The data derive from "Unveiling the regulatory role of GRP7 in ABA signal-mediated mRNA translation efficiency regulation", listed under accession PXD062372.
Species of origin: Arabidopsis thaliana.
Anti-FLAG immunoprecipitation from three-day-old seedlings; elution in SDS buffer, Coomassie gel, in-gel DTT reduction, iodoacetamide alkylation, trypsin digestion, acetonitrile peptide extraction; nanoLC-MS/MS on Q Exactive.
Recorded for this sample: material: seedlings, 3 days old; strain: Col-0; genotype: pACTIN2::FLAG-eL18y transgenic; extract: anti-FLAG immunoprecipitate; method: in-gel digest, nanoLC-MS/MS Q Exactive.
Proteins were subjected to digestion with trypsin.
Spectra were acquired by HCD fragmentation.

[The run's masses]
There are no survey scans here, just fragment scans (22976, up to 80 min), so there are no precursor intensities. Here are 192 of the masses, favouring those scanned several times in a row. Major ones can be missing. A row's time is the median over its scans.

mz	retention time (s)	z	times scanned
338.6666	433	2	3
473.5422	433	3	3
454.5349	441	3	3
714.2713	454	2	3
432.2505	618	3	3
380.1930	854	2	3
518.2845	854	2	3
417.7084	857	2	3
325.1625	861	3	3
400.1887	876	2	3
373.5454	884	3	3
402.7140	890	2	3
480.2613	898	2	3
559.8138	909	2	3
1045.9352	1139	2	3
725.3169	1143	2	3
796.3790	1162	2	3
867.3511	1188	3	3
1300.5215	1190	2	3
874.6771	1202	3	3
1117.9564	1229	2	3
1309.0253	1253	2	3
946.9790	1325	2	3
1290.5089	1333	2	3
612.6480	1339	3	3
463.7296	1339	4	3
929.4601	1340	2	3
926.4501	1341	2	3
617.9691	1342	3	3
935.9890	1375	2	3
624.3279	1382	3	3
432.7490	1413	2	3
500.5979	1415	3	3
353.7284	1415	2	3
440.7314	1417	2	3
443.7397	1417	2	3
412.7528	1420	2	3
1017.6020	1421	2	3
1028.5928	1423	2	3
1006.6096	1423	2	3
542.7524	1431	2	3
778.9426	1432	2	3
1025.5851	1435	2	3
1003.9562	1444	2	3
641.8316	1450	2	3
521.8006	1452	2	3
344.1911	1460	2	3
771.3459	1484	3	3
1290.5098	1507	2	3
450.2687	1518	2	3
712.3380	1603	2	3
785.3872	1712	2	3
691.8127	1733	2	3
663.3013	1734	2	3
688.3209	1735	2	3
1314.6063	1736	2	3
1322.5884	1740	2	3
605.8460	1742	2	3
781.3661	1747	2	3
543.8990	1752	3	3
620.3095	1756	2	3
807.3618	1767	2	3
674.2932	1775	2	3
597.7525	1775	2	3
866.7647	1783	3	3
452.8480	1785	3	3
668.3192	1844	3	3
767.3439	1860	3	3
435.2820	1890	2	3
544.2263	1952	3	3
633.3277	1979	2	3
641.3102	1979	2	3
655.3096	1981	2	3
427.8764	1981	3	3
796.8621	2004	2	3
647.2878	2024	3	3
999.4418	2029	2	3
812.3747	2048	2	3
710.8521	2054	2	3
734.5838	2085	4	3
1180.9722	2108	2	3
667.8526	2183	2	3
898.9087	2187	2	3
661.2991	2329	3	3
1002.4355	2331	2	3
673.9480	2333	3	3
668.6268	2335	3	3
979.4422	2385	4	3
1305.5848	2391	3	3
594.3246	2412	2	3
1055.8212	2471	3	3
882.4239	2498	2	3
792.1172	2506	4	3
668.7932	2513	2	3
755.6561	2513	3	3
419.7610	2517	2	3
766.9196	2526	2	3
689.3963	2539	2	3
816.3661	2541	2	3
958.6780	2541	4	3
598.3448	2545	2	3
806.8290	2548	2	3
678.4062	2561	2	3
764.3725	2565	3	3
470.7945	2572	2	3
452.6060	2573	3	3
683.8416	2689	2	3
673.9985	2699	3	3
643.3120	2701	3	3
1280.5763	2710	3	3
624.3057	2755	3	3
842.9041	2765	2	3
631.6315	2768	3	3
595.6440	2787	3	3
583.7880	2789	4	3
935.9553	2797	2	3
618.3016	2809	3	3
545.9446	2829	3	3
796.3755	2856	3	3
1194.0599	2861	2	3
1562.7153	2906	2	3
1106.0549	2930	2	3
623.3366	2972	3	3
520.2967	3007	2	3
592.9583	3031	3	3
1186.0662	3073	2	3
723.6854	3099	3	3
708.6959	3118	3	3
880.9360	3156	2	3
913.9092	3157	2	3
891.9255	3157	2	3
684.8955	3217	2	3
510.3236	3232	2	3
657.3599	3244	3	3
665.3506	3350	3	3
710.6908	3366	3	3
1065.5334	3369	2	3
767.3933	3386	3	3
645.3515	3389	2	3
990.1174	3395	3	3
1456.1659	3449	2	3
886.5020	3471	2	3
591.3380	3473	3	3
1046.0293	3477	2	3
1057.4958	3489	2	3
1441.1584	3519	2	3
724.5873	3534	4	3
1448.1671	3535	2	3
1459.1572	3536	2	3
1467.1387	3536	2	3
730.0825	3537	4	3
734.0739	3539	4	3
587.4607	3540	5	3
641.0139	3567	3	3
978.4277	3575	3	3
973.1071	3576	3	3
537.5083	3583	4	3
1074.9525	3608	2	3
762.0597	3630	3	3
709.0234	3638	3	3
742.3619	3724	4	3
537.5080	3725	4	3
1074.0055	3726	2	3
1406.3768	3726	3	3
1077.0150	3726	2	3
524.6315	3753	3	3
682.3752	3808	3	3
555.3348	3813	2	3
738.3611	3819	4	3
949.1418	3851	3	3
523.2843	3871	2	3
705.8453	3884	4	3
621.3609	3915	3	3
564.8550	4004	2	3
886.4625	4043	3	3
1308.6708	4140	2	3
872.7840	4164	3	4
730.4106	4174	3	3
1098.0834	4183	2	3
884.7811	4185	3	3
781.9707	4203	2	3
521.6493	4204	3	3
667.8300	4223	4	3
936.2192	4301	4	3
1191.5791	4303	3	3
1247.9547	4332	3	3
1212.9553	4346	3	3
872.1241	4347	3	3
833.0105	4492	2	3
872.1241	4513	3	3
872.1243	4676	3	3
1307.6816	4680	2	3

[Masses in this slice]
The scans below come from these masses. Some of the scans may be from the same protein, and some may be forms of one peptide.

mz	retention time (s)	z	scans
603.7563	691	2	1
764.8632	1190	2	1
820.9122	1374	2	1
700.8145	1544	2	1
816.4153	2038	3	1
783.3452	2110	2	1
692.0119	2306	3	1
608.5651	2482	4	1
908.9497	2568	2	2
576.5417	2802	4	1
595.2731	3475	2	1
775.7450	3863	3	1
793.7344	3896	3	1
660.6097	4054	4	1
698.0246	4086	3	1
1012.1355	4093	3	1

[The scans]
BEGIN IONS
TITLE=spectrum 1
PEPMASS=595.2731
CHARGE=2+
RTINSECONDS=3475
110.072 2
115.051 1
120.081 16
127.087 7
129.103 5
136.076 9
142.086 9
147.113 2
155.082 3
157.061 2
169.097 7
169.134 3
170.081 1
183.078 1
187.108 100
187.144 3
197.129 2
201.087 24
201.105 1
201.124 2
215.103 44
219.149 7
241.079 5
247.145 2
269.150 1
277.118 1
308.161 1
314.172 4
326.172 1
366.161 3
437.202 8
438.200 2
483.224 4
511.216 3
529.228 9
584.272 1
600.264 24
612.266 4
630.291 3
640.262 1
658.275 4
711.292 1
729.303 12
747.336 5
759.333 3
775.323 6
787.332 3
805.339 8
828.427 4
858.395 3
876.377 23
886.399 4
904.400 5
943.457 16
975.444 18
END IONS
Matched peaks: y2 = 241.079, y4 = 437.202, y5 = 600.264, y6 = 729.303, y7 = 876.377, y8 = 975.444, b2 = 215.103, b3 = 314.172, y6-H2O = 711.292, a2 = 187.108, PV-CO internal = 169.134, PV internal = 197.129, VF-CO internal = 219.149, VF internal = 247.145, FE internal = 277.118, YPVE(+21.98) internal = 511.216, Imm-F = 120.081, Imm-Y = 136.076
Interpretation: DVVFEYPVEA and a sodium ion in place of a proton (+21.982 Da), position not fixed by the fragments [highly likely]
Protein: Small ribosomal subunit protein eS7x (RPS7C, Q8LD03)

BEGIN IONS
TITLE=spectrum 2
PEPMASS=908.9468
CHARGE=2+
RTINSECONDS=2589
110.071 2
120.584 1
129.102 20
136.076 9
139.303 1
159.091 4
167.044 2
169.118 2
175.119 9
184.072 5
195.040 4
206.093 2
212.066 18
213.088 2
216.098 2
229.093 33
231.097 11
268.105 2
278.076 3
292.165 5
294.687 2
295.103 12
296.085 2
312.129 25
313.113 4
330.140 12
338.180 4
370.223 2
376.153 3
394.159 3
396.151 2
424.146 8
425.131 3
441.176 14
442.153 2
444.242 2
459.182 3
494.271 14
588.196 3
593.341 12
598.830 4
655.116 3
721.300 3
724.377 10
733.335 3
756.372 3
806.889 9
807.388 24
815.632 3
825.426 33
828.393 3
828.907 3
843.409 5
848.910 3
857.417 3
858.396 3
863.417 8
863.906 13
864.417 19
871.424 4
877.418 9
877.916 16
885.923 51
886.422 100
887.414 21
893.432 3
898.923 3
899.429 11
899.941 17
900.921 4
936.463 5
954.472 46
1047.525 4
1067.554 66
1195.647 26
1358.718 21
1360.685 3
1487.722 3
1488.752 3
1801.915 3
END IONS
Matched peaks: y1 = 175.119, y2 = 338.180, y4 = 494.271, y5 = 593.341, y6 = 724.377, y7 = 825.426, y8 = 954.472, y9 = 1067.554, y10 = 1195.647, y11 = 1358.718, b2 = 229.093, b3 = 330.140, b4 = 459.182, b7 = 863.417, y8-H2O = 936.463, y14-NH3++ = 843.409, b2-NH3 = 212.066, b3-H2O = 312.129, b3-NH3 = 313.113, b4-H2O = 441.176, b4-NH3 = 442.153, parent-H2O++ = 899.941, TE-H2O internal = 213.088, NT internal = 216.098, TE internal = 231.097, YK internal = 292.165, TEY internal = 394.159, Imm-Y = 136.076
Interpretation: NNTEYKLETMVGVYR [almost certain]
Protein: Small ribosomal subunit protein eS7x (RPS7C, Q8LD03)

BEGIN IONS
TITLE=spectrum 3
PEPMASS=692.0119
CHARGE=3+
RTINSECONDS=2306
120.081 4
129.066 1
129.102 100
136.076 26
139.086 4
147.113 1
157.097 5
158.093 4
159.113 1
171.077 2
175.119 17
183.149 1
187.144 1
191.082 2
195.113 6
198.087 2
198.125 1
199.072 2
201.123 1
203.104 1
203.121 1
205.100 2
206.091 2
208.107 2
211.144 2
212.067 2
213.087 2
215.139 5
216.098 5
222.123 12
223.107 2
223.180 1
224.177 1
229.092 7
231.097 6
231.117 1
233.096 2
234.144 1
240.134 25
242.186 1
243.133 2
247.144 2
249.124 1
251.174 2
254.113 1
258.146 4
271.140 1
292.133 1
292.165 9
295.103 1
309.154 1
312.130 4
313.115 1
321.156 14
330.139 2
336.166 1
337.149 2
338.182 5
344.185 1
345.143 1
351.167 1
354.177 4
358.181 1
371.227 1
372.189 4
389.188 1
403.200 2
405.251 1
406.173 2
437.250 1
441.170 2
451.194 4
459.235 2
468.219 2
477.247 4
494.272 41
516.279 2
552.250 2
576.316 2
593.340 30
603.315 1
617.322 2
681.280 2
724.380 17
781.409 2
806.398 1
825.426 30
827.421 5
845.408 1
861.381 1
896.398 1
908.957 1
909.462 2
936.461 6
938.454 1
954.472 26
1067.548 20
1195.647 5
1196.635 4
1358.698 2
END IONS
Compared with scan 2, this peptide measures about 257.13 Da heavier. Recurring here: that scan's y4, y5, y6, y7, y8, y9, y10 and y11.
Matched peaks: y1 = 175.119, y2 = 338.182, y3 = 437.250, y4 = 494.272, y5 = 593.340, y6 = 724.380, y7 = 825.426, y8 = 954.472, y9 = 1067.548, y10 = 1195.647, y11 = 1358.698, y15++ = 908.957, b2 = 258.146, b3 = 372.189, y1-NH3 = 158.093, y2-NH3 = 321.156, y4-NH3 = 477.247, y5-NH3 = 576.316, y8-H2O = 936.461, b2-H2O = 240.134, b3-H2O = 354.177, b4-H2O = 468.219, b7-H2O = 861.381, VG-CO internal = 129.102, VG internal = 157.097, NT-H2O internal = 198.087, TE-CO internal = 203.104, MV-CO internal = 203.121, TM-CO internal = 205.100, TE-H2O internal = 213.087, LE-CO internal = 215.139, NT internal = 216.098, NN internal = 229.092, TE internal = 231.097, MV internal = 231.117, TM internal = 233.096, KL internal = 242.186, LE internal = 243.133, YK internal = 292.165, NNT-H2O internal = 312.130, NNT internal = 330.139, NTE internal = 345.143, KLE internal = 371.227, TMVG internal = 389.188, YKL internal = 405.251, Imm-Y = 136.076, y15++ isotope = 909.462
Interpretation: EKNNTEYKLETMVGVYR [almost certain]
Protein: Small ribosomal subunit protein eS7x (RPS7C, Q8LD03)

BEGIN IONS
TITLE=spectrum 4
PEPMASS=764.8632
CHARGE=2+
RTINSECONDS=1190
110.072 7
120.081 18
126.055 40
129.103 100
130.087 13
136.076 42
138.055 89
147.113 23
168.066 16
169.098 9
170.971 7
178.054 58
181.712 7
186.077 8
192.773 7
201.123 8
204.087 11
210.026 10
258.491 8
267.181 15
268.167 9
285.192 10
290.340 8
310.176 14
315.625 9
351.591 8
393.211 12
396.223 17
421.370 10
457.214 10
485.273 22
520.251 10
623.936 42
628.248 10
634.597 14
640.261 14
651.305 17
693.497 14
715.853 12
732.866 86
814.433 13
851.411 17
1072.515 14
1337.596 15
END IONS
Matched peaks: y1 = 147.113, y2 = 310.176, y3 = 457.214, b3 = 285.192, b5 = 485.273, b8 = 814.433, b10 = 1072.515, y1-H2O = 129.103, y1-NH3 = 130.087, y3-CH4SO = 393.211, y7-CH4SO = 851.411, b2-NH3 = 169.098, b3-H2O = 267.181, b3-NH3 = 268.167, b4-H2O = 396.223, parent-CH4SO++ = 732.866, Imm-Y = 136.076
Interpretation: KGVEAESIEEM(+15.99)YK [almost certain]
Protein: Large ribosomal subunit protein uL18y (RPL5B, P49227)

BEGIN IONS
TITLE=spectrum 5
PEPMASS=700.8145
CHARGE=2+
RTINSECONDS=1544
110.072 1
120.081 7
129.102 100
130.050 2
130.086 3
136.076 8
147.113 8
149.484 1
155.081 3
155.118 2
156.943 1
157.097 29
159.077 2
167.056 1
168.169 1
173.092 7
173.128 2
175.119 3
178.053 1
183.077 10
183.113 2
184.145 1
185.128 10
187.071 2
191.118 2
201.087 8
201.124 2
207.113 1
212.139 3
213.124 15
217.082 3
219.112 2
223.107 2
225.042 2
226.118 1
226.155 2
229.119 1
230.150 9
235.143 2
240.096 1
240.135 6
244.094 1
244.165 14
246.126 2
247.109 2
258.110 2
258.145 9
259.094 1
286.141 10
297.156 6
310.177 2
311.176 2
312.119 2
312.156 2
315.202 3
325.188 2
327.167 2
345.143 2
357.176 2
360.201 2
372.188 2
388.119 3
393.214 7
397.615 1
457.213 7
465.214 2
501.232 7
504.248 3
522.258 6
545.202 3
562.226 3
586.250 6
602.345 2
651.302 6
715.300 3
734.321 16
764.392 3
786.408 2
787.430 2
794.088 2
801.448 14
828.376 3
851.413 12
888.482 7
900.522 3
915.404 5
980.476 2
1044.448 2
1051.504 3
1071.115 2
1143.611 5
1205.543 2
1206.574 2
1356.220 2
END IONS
Relative to scan 4, the neutral mass is about 128.10 Da lighter. Recurring here: scan 4's y1, y2 and y3. Moved by the same mass: that scan's b3 to 157.097 (b2 here), b5 to 357.176 (b4 here).
Matched peaks: y1 = 147.113, y2 = 310.177, y3 = 457.213, y4 = 586.250, y5 = 715.300, y6 = 828.376, y7 = 915.404, y8 = 1044.448, b2 = 157.097, b3 = 286.141, b4 = 357.176, y1-NH3 = 130.086, y3-CH4SO = 393.214, y4-CH4SO = 522.258, y5-CH4SO = 651.302, y7-CH4SO = 851.413, a2 = 129.102, a3 = 258.145, Imm-Y = 136.076
Interpretation: GVEAESIEEM(+15.99)YK [almost certain]
Protein: Large ribosomal subunit protein uL18y (RPL5B, P49227)

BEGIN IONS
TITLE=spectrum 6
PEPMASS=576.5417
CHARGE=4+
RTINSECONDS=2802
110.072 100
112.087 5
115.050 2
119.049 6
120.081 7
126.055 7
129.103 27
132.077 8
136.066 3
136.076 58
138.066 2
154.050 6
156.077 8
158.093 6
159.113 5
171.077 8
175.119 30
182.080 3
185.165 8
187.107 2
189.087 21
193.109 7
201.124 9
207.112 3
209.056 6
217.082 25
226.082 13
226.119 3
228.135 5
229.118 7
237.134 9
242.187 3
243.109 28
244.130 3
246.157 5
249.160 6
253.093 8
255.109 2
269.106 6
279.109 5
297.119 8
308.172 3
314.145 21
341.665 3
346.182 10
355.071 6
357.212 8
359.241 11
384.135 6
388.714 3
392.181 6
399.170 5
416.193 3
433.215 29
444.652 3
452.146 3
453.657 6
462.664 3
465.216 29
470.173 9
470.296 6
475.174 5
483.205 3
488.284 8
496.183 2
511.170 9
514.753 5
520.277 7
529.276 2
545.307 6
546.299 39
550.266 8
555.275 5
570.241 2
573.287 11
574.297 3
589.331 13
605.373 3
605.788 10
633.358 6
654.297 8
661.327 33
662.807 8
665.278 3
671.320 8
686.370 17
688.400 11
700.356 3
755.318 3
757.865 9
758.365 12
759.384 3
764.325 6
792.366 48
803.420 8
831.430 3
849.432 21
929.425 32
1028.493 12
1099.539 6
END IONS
Matched peaks: y1 = 175.119, y3 = 346.182, y4 = 433.215, y5 = 546.299, y6 = 661.327, y7 = 792.366, y8 = 929.425, y8++ = 465.216, y9 = 1028.493, y9++ = 514.753, y10 = 1099.539, y10++ = 550.266, y12++ = 671.320, b2 = 217.082, b5 = 573.287, b6 = 686.370, b7 = 849.432, y1-NH3 = 158.093, y4-NH3 = 416.193, y5-NH3 = 529.276, y11-NH3++ = 605.788, y12-NH3++ = 662.807, b5-H2O = 555.275, b7-H2O = 831.430, a2 = 189.087, IS internal = 201.124, IN internal = 228.135, DL internal = 229.118, VH internal = 237.134, LK internal = 242.187, NQ internal = 243.109, KD internal = 244.130, HM internal = 269.106, AVH internal = 308.172, NQA internal = 314.145, LKD internal = 357.212, HMD internal = 384.135, DLY internal = 392.181, LKDL internal = 470.296, VHMD internal = 483.205, KDLY internal = 520.277, Imm-H = 110.072, Imm-R-NH3 = 112.087, Imm-Y = 136.076
Interpretation: SELKDLYINQAVHMDISGNR [almost certain]
Protein: Small ribosomal subunit protein eS7x (RPS7C, Q8LD03)

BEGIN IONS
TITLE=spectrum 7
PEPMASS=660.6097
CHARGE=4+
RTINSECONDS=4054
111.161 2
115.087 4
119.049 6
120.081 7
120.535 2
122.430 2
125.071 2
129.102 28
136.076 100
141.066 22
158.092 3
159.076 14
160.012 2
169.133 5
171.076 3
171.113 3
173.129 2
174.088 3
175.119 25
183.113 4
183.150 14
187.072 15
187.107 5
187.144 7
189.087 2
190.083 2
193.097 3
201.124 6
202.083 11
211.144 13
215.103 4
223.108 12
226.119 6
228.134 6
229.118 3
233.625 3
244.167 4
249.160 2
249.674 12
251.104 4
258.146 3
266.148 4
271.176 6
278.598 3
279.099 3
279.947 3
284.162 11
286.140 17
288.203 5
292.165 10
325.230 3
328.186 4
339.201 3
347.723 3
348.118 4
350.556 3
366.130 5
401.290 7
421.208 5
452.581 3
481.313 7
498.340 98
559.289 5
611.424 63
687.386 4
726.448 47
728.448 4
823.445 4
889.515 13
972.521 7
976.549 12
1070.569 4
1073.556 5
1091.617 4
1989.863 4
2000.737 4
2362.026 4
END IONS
Matched peaks: y1 = 175.119, y2 = 288.203, y3 = 401.290, y4 = 498.340, y4++ = 249.674, y5 = 611.424, y6 = 726.448, y7 = 889.515, y8 = 976.549, b2 = 187.072, b3 = 286.140, b9 = 972.521, y1-NH3 = 158.092, y2-NH3 = 271.176, y4-NH3 = 481.313, y9-NH3 = 1073.556, b5-H2O = 559.289, a2 = 159.076, a3 = 258.146, ST-H2O internal = 171.076, LG internal = 171.113, IS-CO internal = 173.129, NS-CO internal = 174.088, IS-H2O internal = 183.113, LP-CO internal = 183.150, DV-CO internal = 187.107, ST internal = 189.087, IS internal = 201.124, NS internal = 202.083, LP internal = 211.144, DV internal = 215.103, SY-CO internal = 223.108, PQ internal = 226.119, LN internal = 228.134, DL internal = 229.118, SY internal = 251.104, YD internal = 279.099, YK internal = 292.165, PQL internal = 339.201, SYD-H2O internal = 348.118, SYD internal = 366.130, GYIS internal = 421.208, Imm-Y = 136.076
Interpretation: ADVYKPQLGYISTLNSYDLPILR [almost certain]
Protein: 12S seed storage protein CRA1 (CRA1, P15455)

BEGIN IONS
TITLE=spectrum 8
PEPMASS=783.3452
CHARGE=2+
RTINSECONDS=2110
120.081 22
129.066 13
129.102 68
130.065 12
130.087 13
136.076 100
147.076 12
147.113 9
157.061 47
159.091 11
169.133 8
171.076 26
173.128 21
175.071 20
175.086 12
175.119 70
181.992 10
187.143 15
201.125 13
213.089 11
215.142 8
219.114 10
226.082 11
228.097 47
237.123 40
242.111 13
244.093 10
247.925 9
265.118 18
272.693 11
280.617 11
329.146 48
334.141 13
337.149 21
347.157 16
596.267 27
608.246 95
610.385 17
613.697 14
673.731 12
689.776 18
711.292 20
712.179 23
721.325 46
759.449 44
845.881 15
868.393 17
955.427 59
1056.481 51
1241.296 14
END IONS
Matched peaks: no ion series assigned
Interpretation: no confident match

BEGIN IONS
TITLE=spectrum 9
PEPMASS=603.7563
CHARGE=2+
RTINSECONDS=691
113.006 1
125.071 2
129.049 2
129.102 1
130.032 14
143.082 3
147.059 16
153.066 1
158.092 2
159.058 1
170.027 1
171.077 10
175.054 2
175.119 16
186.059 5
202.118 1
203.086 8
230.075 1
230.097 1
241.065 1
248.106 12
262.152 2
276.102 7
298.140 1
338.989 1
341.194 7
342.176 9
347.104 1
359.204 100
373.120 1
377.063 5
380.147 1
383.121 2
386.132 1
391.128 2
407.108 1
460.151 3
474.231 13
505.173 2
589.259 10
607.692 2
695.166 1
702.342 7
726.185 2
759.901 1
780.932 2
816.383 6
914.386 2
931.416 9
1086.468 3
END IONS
Matched peaks: y1 = 175.119, y2 = 262.152, y3 = 359.204, y4 = 474.231, y5 = 589.259, y6 = 702.342, y7 = 816.383, y8 = 931.416, b2 = 276.102, b3 = 391.128, b4 = 505.173, y1-NH3 = 158.092, y3-H2O = 341.194, y3-NH3 = 342.176, y8-NH3 = 914.386, b3-H2O = 373.120, a1 = 147.059, a2 = 248.106, DN internal = 230.075
Interpretation: C(+71.04)TDNLDDPSR [more likely than not]
Protein: 12S seed storage protein CRA1 (CRA1, P15455), if the peptide is right

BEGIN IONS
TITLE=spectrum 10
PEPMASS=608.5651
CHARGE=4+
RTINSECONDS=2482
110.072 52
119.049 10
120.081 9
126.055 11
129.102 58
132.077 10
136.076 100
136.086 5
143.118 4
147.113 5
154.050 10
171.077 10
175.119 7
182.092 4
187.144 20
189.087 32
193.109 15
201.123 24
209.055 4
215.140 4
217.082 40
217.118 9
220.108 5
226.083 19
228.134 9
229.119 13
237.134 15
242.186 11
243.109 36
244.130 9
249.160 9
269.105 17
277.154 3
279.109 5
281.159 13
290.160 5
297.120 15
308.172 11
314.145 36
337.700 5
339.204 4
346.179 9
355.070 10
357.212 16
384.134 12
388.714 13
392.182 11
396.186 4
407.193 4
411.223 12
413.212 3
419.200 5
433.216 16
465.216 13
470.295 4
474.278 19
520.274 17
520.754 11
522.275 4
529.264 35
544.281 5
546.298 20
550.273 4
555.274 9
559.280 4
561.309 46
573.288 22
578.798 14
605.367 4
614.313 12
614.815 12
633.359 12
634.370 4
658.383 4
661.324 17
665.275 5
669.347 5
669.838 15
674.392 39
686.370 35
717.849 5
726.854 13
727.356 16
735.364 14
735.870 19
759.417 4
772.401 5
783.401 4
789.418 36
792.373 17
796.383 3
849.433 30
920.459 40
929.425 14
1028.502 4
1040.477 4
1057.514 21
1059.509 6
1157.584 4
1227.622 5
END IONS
Compared with scan 6, the neutral mass is about 128.09 Da heavier. The peaks in common include that scan's b2, b5, b6 and b7. Shifted by that mass: scan 6's y3 to 474.278 (y4 here), y4 to 561.309 (y5 here), y5 to 674.392 (y6 here), y6 to 789.418 (y7 here), y7 to 920.459 (y8 here).
Matched peaks: y1 = 147.113, y4 = 474.278, y5 = 561.309, y5++ = 281.159, y6 = 674.392, y6++ = 337.700, y7 = 789.418, y8 = 920.459, y9 = 1057.514, y9++ = 529.264, y10++ = 578.798, y11 = 1227.622, y11++ = 614.313, y13++ = 735.364, b2 = 217.082, b5 = 573.288, b6 = 686.370, b7 = 849.433, y1-H2O = 129.102, y5-NH3 = 544.281, y7-NH3 = 772.401, y9-NH3++ = 520.754, y12-NH3++ = 669.838, y13-NH3++ = 726.854, y14-NH3++ = 783.401, b5-H2O = 555.274, b6-NH3 = 669.347, a2 = 189.087, IS internal = 201.123, IN internal = 228.134, DL internal = 229.119, VH internal = 237.134, LK internal = 242.186, NQ internal = 243.109, KD internal = 244.130, LY-CO internal = 249.160, HM internal = 269.105, LY internal = 277.154, AVH internal = 308.172, NQA internal = 314.145, LKD internal = 357.212, HMD internal = 384.134, DLY internal = 392.182, NQAV internal = 413.212, LKDL internal = 470.295, KDLY internal = 520.274, Imm-H = 110.072, Imm-Y = 136.076, y11++ isotope = 614.815, y13-NH3++ isotope = 727.356, y13++ isotope = 735.870
Interpretation: SELKDLYINQAVHMDISGNRK [almost certain]
Protein: Small ribosomal subunit protein eS7x (RPS7C, Q8LD03)

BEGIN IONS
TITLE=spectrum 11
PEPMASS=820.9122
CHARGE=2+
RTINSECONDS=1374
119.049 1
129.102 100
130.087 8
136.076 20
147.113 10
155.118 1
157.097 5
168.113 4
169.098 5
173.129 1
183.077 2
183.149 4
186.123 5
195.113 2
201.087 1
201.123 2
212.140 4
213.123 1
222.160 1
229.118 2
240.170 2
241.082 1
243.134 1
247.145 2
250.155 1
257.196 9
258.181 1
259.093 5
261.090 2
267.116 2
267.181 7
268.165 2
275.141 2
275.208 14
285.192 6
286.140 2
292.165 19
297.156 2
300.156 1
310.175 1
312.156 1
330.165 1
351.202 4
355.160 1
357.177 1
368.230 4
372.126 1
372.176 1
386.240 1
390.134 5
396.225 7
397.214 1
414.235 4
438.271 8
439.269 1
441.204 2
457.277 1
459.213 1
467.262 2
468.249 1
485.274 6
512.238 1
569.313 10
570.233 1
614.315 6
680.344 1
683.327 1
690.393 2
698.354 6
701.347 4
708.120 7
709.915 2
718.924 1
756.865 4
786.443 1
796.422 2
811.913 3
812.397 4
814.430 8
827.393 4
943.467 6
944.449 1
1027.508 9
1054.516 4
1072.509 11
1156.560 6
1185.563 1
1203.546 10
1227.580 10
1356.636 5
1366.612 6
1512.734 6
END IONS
Relative to scan 4, the neutral mass is about 112.10 Da heavier. Shared peaks include scan 4's b3, b5, b8, b10 and y1. Moved by the same mass: scan 4's y3 to 569.313 (y4 here).
Matched peaks: y1 = 147.113, y2 = 275.208, y3 = 438.271, y4 = 569.313, y5 = 698.354, y6 = 827.393, y8 = 1027.508, y9 = 1156.560, y10 = 1227.580, y11 = 1356.636, y13 = 1512.734, y13++ = 756.865, b2 = 186.123, b3 = 285.192, b4 = 414.235, b5 = 485.274, b6 = 614.315, b7 = 701.347, b8 = 814.430, b9 = 943.467, b10 = 1072.509, b11 = 1203.546, b12 = 1366.612, y1-H2O = 129.102, y1-NH3 = 130.087, y2-NH3 = 258.181, y5-H2O = 680.344, b2-H2O = 168.113, b2-NH3 = 169.098, b3-H2O = 267.181, b3-NH3 = 268.165, b4-H2O = 396.225, b5-H2O = 467.262, b5-NH3 = 468.249, b7-H2O = 683.327, b8-H2O = 796.422, b10-H2O = 1054.516, a3 = 257.196, a4 = 386.240, a5 = 457.277, parent-H2O++ = 811.913, parent-NH3++ = 812.397, GV internal = 157.097, SI-CO internal = 173.129, EA-H2O internal = 183.077, EA internal = 201.087, SI internal = 201.123, VE internal = 229.118, EE-H2O internal = 241.082, IE internal = 243.134, EE internal = 259.093, EM internal = 261.090, GVE internal = 286.140, YK internal = 292.165, VEA internal = 300.156, ESI-H2O internal = 312.156, ESI internal = 330.165, GVEA internal = 357.177, IEE internal = 372.176, EEM internal = 390.134, Imm-Y = 136.076
Interpretation: KGVEAESIEEMYKK [almost certain]
Protein: Large ribosomal subunit protein uL18y (RPL5B, P49227)

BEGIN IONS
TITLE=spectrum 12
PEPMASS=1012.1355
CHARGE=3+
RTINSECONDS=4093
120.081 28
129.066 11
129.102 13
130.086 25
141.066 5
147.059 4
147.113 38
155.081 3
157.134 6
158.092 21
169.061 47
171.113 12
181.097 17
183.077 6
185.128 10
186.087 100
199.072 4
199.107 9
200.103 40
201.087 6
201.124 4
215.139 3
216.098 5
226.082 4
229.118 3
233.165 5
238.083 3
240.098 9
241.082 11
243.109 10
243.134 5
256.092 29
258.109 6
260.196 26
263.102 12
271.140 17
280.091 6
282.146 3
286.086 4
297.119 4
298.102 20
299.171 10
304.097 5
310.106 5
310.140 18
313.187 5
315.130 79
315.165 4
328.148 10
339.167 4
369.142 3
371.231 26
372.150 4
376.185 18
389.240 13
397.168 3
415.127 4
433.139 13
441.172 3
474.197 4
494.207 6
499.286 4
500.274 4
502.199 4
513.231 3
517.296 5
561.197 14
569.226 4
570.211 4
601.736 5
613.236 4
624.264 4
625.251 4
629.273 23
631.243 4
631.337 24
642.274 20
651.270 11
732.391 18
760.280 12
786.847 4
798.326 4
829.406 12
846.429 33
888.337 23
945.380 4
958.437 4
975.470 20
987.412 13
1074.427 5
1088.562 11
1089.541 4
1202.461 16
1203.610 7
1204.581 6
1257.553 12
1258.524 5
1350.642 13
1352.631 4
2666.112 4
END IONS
Matched peaks: y1 = 147.113, y2 = 260.196, y3 = 389.240, y4 = 517.296, y5 = 631.337, y6 = 732.391, y7 = 846.429, y8 = 975.470, y9 = 1088.562, y11 = 1350.642, b2 = 186.087, b3 = 315.130, b5 = 513.231, b6 = 642.274, b10 = 1202.461, y1-H2O = 129.102, y1-NH3 = 130.086, y3-H2O = 371.231, y4-H2O = 499.286, y4-NH3 = 500.274, y7-NH3 = 829.406, y8-NH3 = 958.437, b2-NH3 = 169.061, b3-H2O = 297.119, b3-NH3 = 298.102, b6-H2O = 624.264, b6-NH3 = 625.251, a2 = 158.092, AL-CO internal = 157.134, VA internal = 171.113, PT-H2O internal = 181.097, AE-H2O internal = 183.077, AL internal = 185.128, PT internal = 199.107, AQ internal = 200.103, AE internal = 201.087, DL-CO internal = 201.124, LE-CO internal = 215.139, NT internal = 216.098, DL internal = 229.118, EQ-H2O internal = 240.098, NQ internal = 243.109, LE internal = 243.134, EQ internal = 258.109, FD internal = 263.102, AQA internal = 271.140, EC(+71.04)-H2O internal = 286.086, QVA internal = 299.171, EC(+71.04) internal = 304.097, EPT-H2O internal = 310.140, QAL internal = 313.187, EPT internal = 328.148, NQE internal = 372.150, LFD internal = 376.185, EC(+71.04)E-H2O internal = 415.127, EC(+71.04)E internal = 433.139, PTEC(+71.04) internal = 502.199, C(+71.04)EEQ internal = 561.197, PTEC(+71.04)EE internal = 760.280, Imm-F = 120.081
Interpretation: NAEPTEC(+71.04)EEQVAQALFDLENTNQELK [more likely than not]
Protein: Small ribosomal subunit protein eS7x (RPS7C, Q8LD03), if the peptide is right

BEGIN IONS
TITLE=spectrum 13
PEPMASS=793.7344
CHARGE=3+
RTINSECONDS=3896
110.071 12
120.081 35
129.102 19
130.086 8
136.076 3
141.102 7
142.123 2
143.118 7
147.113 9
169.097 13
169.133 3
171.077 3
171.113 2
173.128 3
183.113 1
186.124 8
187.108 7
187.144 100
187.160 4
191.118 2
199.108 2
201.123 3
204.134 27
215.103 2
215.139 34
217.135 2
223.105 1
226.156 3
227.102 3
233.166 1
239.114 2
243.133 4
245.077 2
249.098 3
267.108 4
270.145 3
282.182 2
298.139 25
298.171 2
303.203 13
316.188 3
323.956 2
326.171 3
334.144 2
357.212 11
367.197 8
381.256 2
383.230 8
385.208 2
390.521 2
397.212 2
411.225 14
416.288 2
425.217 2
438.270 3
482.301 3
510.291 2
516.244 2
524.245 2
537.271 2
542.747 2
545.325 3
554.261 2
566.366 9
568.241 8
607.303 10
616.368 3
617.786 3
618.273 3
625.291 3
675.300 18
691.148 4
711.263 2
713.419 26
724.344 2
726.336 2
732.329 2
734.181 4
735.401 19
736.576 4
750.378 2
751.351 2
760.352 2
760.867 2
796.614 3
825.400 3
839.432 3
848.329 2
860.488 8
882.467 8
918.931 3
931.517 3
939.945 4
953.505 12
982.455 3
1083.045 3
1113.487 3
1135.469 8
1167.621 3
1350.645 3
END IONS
Matched peaks: y1 = 147.113, y2 = 204.134, y3 = 303.203, y4 = 416.288, y5 = 545.325, y6 = 616.368, y7 = 713.419, y7++ = 357.212, y8 = 860.488, y9 = 931.517, y11 = 1167.621, y20++ = 1083.045, b2 = 215.139, b3 = 316.188, b8 = 839.432, b12++ = 675.300, b14++ = 760.352, b18++ = 982.455, y1-H2O = 129.102, y1-NH3 = 130.086, y2-H2O = 186.124, y2-NH3 = 187.108, b3-H2O = 298.171, b4-H2O = 385.208, b7-H2O = 750.378, b14-H2O++ = 751.351, a2 = 187.144, PA-CO internal = 141.102, VA-CO internal = 143.118, PA internal = 169.097, VA internal = 171.113, HE-CO internal = 239.114, LE internal = 243.133, HE-H2O internal = 249.098, HE internal = 267.108, PAE internal = 298.139, PAEI internal = 411.225, TSVH internal = 425.217, PAEIV internal = 510.291, Imm-H = 110.071, Imm-F = 120.081
Interpretation: TLTSVHEAMLEDVAFPAEIVGK, carrying a sodium ion in place of a proton (+21.982 Da) at an undetermined site [highly likely]
Protein: Small ribosomal subunit protein eS7x (RPS7C, Q8LD03)

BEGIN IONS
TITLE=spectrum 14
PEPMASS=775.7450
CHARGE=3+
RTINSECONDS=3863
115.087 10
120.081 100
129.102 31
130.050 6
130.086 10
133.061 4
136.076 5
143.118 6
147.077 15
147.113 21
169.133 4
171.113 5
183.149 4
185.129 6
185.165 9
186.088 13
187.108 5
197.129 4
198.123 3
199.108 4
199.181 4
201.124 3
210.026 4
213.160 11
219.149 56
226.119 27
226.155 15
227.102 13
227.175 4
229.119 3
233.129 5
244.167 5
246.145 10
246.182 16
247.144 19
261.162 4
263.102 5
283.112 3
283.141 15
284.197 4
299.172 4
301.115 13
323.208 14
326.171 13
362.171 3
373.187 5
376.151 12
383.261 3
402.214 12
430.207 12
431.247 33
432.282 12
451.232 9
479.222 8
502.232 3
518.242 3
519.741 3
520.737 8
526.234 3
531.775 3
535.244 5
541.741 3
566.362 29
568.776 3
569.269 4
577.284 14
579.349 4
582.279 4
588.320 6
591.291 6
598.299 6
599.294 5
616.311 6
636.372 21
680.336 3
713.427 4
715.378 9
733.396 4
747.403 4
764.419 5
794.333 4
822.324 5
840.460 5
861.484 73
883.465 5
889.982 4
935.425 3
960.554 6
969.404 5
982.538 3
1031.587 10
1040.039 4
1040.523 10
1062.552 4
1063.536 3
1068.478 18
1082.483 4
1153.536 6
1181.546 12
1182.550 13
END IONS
Matched peaks: no ion series assigned
Interpretation: none found

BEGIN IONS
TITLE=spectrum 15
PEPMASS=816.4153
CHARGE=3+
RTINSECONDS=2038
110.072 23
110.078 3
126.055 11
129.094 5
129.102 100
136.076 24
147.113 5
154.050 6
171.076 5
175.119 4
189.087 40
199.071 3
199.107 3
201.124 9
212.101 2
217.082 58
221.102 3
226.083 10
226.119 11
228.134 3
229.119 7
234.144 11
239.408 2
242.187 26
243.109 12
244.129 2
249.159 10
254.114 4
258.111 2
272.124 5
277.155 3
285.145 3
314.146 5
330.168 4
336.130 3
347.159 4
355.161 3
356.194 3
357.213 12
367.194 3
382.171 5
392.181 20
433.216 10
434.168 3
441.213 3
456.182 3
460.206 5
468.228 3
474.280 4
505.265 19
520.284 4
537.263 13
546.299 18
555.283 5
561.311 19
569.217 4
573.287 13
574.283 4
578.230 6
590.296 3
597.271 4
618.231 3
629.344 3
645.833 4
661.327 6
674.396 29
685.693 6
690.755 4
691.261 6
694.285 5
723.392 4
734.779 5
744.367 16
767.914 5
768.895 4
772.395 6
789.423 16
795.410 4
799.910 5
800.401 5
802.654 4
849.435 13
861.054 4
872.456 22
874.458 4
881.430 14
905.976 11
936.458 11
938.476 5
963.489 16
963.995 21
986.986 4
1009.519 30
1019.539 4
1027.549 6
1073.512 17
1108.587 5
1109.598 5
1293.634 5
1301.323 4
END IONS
Relative to scan 10, the neutral mass is about 15.99 Da heavier. The peaks in common include scan 10's b2, b5, b7, y1, y4, y5, y6 and y7. Moved by the same mass, divided by the ion's charge: that scan's y8 to 936.458, y9 to 1073.512, y9++ to 537.263.
Matched peaks: y1 = 147.113, y4 = 474.280, y5 = 561.311, y6 = 674.396, y7 = 789.423, y8 = 936.458, y9 = 1073.512, y9++ = 537.263, y14++ = 799.910, b2 = 217.082, b3 = 330.168, b5 = 573.287, b7 = 849.435, y1-H2O = 129.102, y7-NH3 = 772.395, y8-CH4SO = 872.456, y9-CH4SO = 1009.519, y9-CH4SO++ = 505.265, y10-CH4SO = 1108.587, y14-CH4SO++ = 767.914, y17-NH3++ = 986.986, b2-H2O = 199.071, b5-H2O = 555.283, a2 = 189.087, NQA internal = 314.146, INQ internal = 356.194, LKD internal = 357.213, DLY internal = 392.181, Imm-H = 110.072, Imm-Y = 136.076, y10-CH4SO isotope = 1109.598
Interpretation: SELKDLYINQAVHM(+15.99)DISGNRK [almost certain]
Protein: Small ribosomal subunit protein eS7x (RPS7C, Q8LD03)

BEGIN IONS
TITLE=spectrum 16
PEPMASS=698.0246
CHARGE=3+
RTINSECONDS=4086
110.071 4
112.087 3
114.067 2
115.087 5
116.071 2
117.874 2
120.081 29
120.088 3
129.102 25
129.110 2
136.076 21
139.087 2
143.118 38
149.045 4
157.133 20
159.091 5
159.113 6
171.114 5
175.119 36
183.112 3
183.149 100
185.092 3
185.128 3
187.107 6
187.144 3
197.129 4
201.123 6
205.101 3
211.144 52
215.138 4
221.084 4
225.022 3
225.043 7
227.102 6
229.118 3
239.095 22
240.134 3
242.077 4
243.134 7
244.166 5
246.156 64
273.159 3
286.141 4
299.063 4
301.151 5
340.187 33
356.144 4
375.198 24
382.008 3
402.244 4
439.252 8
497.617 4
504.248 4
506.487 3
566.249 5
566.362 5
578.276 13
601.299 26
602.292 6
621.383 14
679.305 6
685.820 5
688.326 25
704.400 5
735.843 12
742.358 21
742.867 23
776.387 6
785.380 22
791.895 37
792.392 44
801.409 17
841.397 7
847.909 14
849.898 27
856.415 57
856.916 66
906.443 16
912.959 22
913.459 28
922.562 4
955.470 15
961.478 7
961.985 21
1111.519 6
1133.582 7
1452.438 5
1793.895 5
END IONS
Matched peaks: no ion series assigned
Interpretation: unknown

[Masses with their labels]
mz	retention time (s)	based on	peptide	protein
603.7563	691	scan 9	C(+71.04)TDNLDDPSR (uncertain)	CRA1, if the peptide is right
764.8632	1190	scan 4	KGVEAESIEEM(+15.99)YK	RPL5B
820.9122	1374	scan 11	KGVEAESIEEMYKK	RPL5B
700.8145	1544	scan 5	GVEAESIEEM(+15.99)YK	RPL5B
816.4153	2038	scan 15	SELKDLYINQAVHM(+15.99)DISGNRK	RPS7C
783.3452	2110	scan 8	unlabelled	-
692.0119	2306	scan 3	EKNNTEYKLETMVGVYR	RPS7C
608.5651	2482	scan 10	SELKDLYINQAVHMDISGNRK	RPS7C
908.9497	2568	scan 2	NNTEYKLETMVGVYR	RPS7C
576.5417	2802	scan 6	SELKDLYINQAVHMDISGNR	RPS7C
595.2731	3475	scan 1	DVVFEYPVEA with a sodium ion in place of a proton (+21.982 Da) (unlocalised)	RPS7C
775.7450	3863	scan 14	unlabelled	-
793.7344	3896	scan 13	TLTSVHEAMLEDVAFPAEIVGK + a sodium ion in place of a proton (+21.982 Da) (site open)	RPS7C
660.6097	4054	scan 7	ADVYKPQLGYISTLNSYDLPILR	CRA1
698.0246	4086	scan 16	unlabelled	-
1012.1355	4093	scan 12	NAEPTEC(+71.04)EEQVAQALFDLENTNQELK (uncertain)	RPS7C, if the peptide is right

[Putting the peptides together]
- Scans 1, 2, 3, 6, 10, 13 and 15: 6 peptides of Small ribosomal subunit protein eS7x (RPS7C, Q8LD03). These scans cover residues 39-59, 118-139, 159-175 and 181-190 of its 190 residues. Scan 12 may belong here too.
- Scans 4, 5 and 11: 3 peptides of Large ribosomal subunit protein uL18y (RPL5B, P49227). These scans cover residues 228-241 of its 301 residues.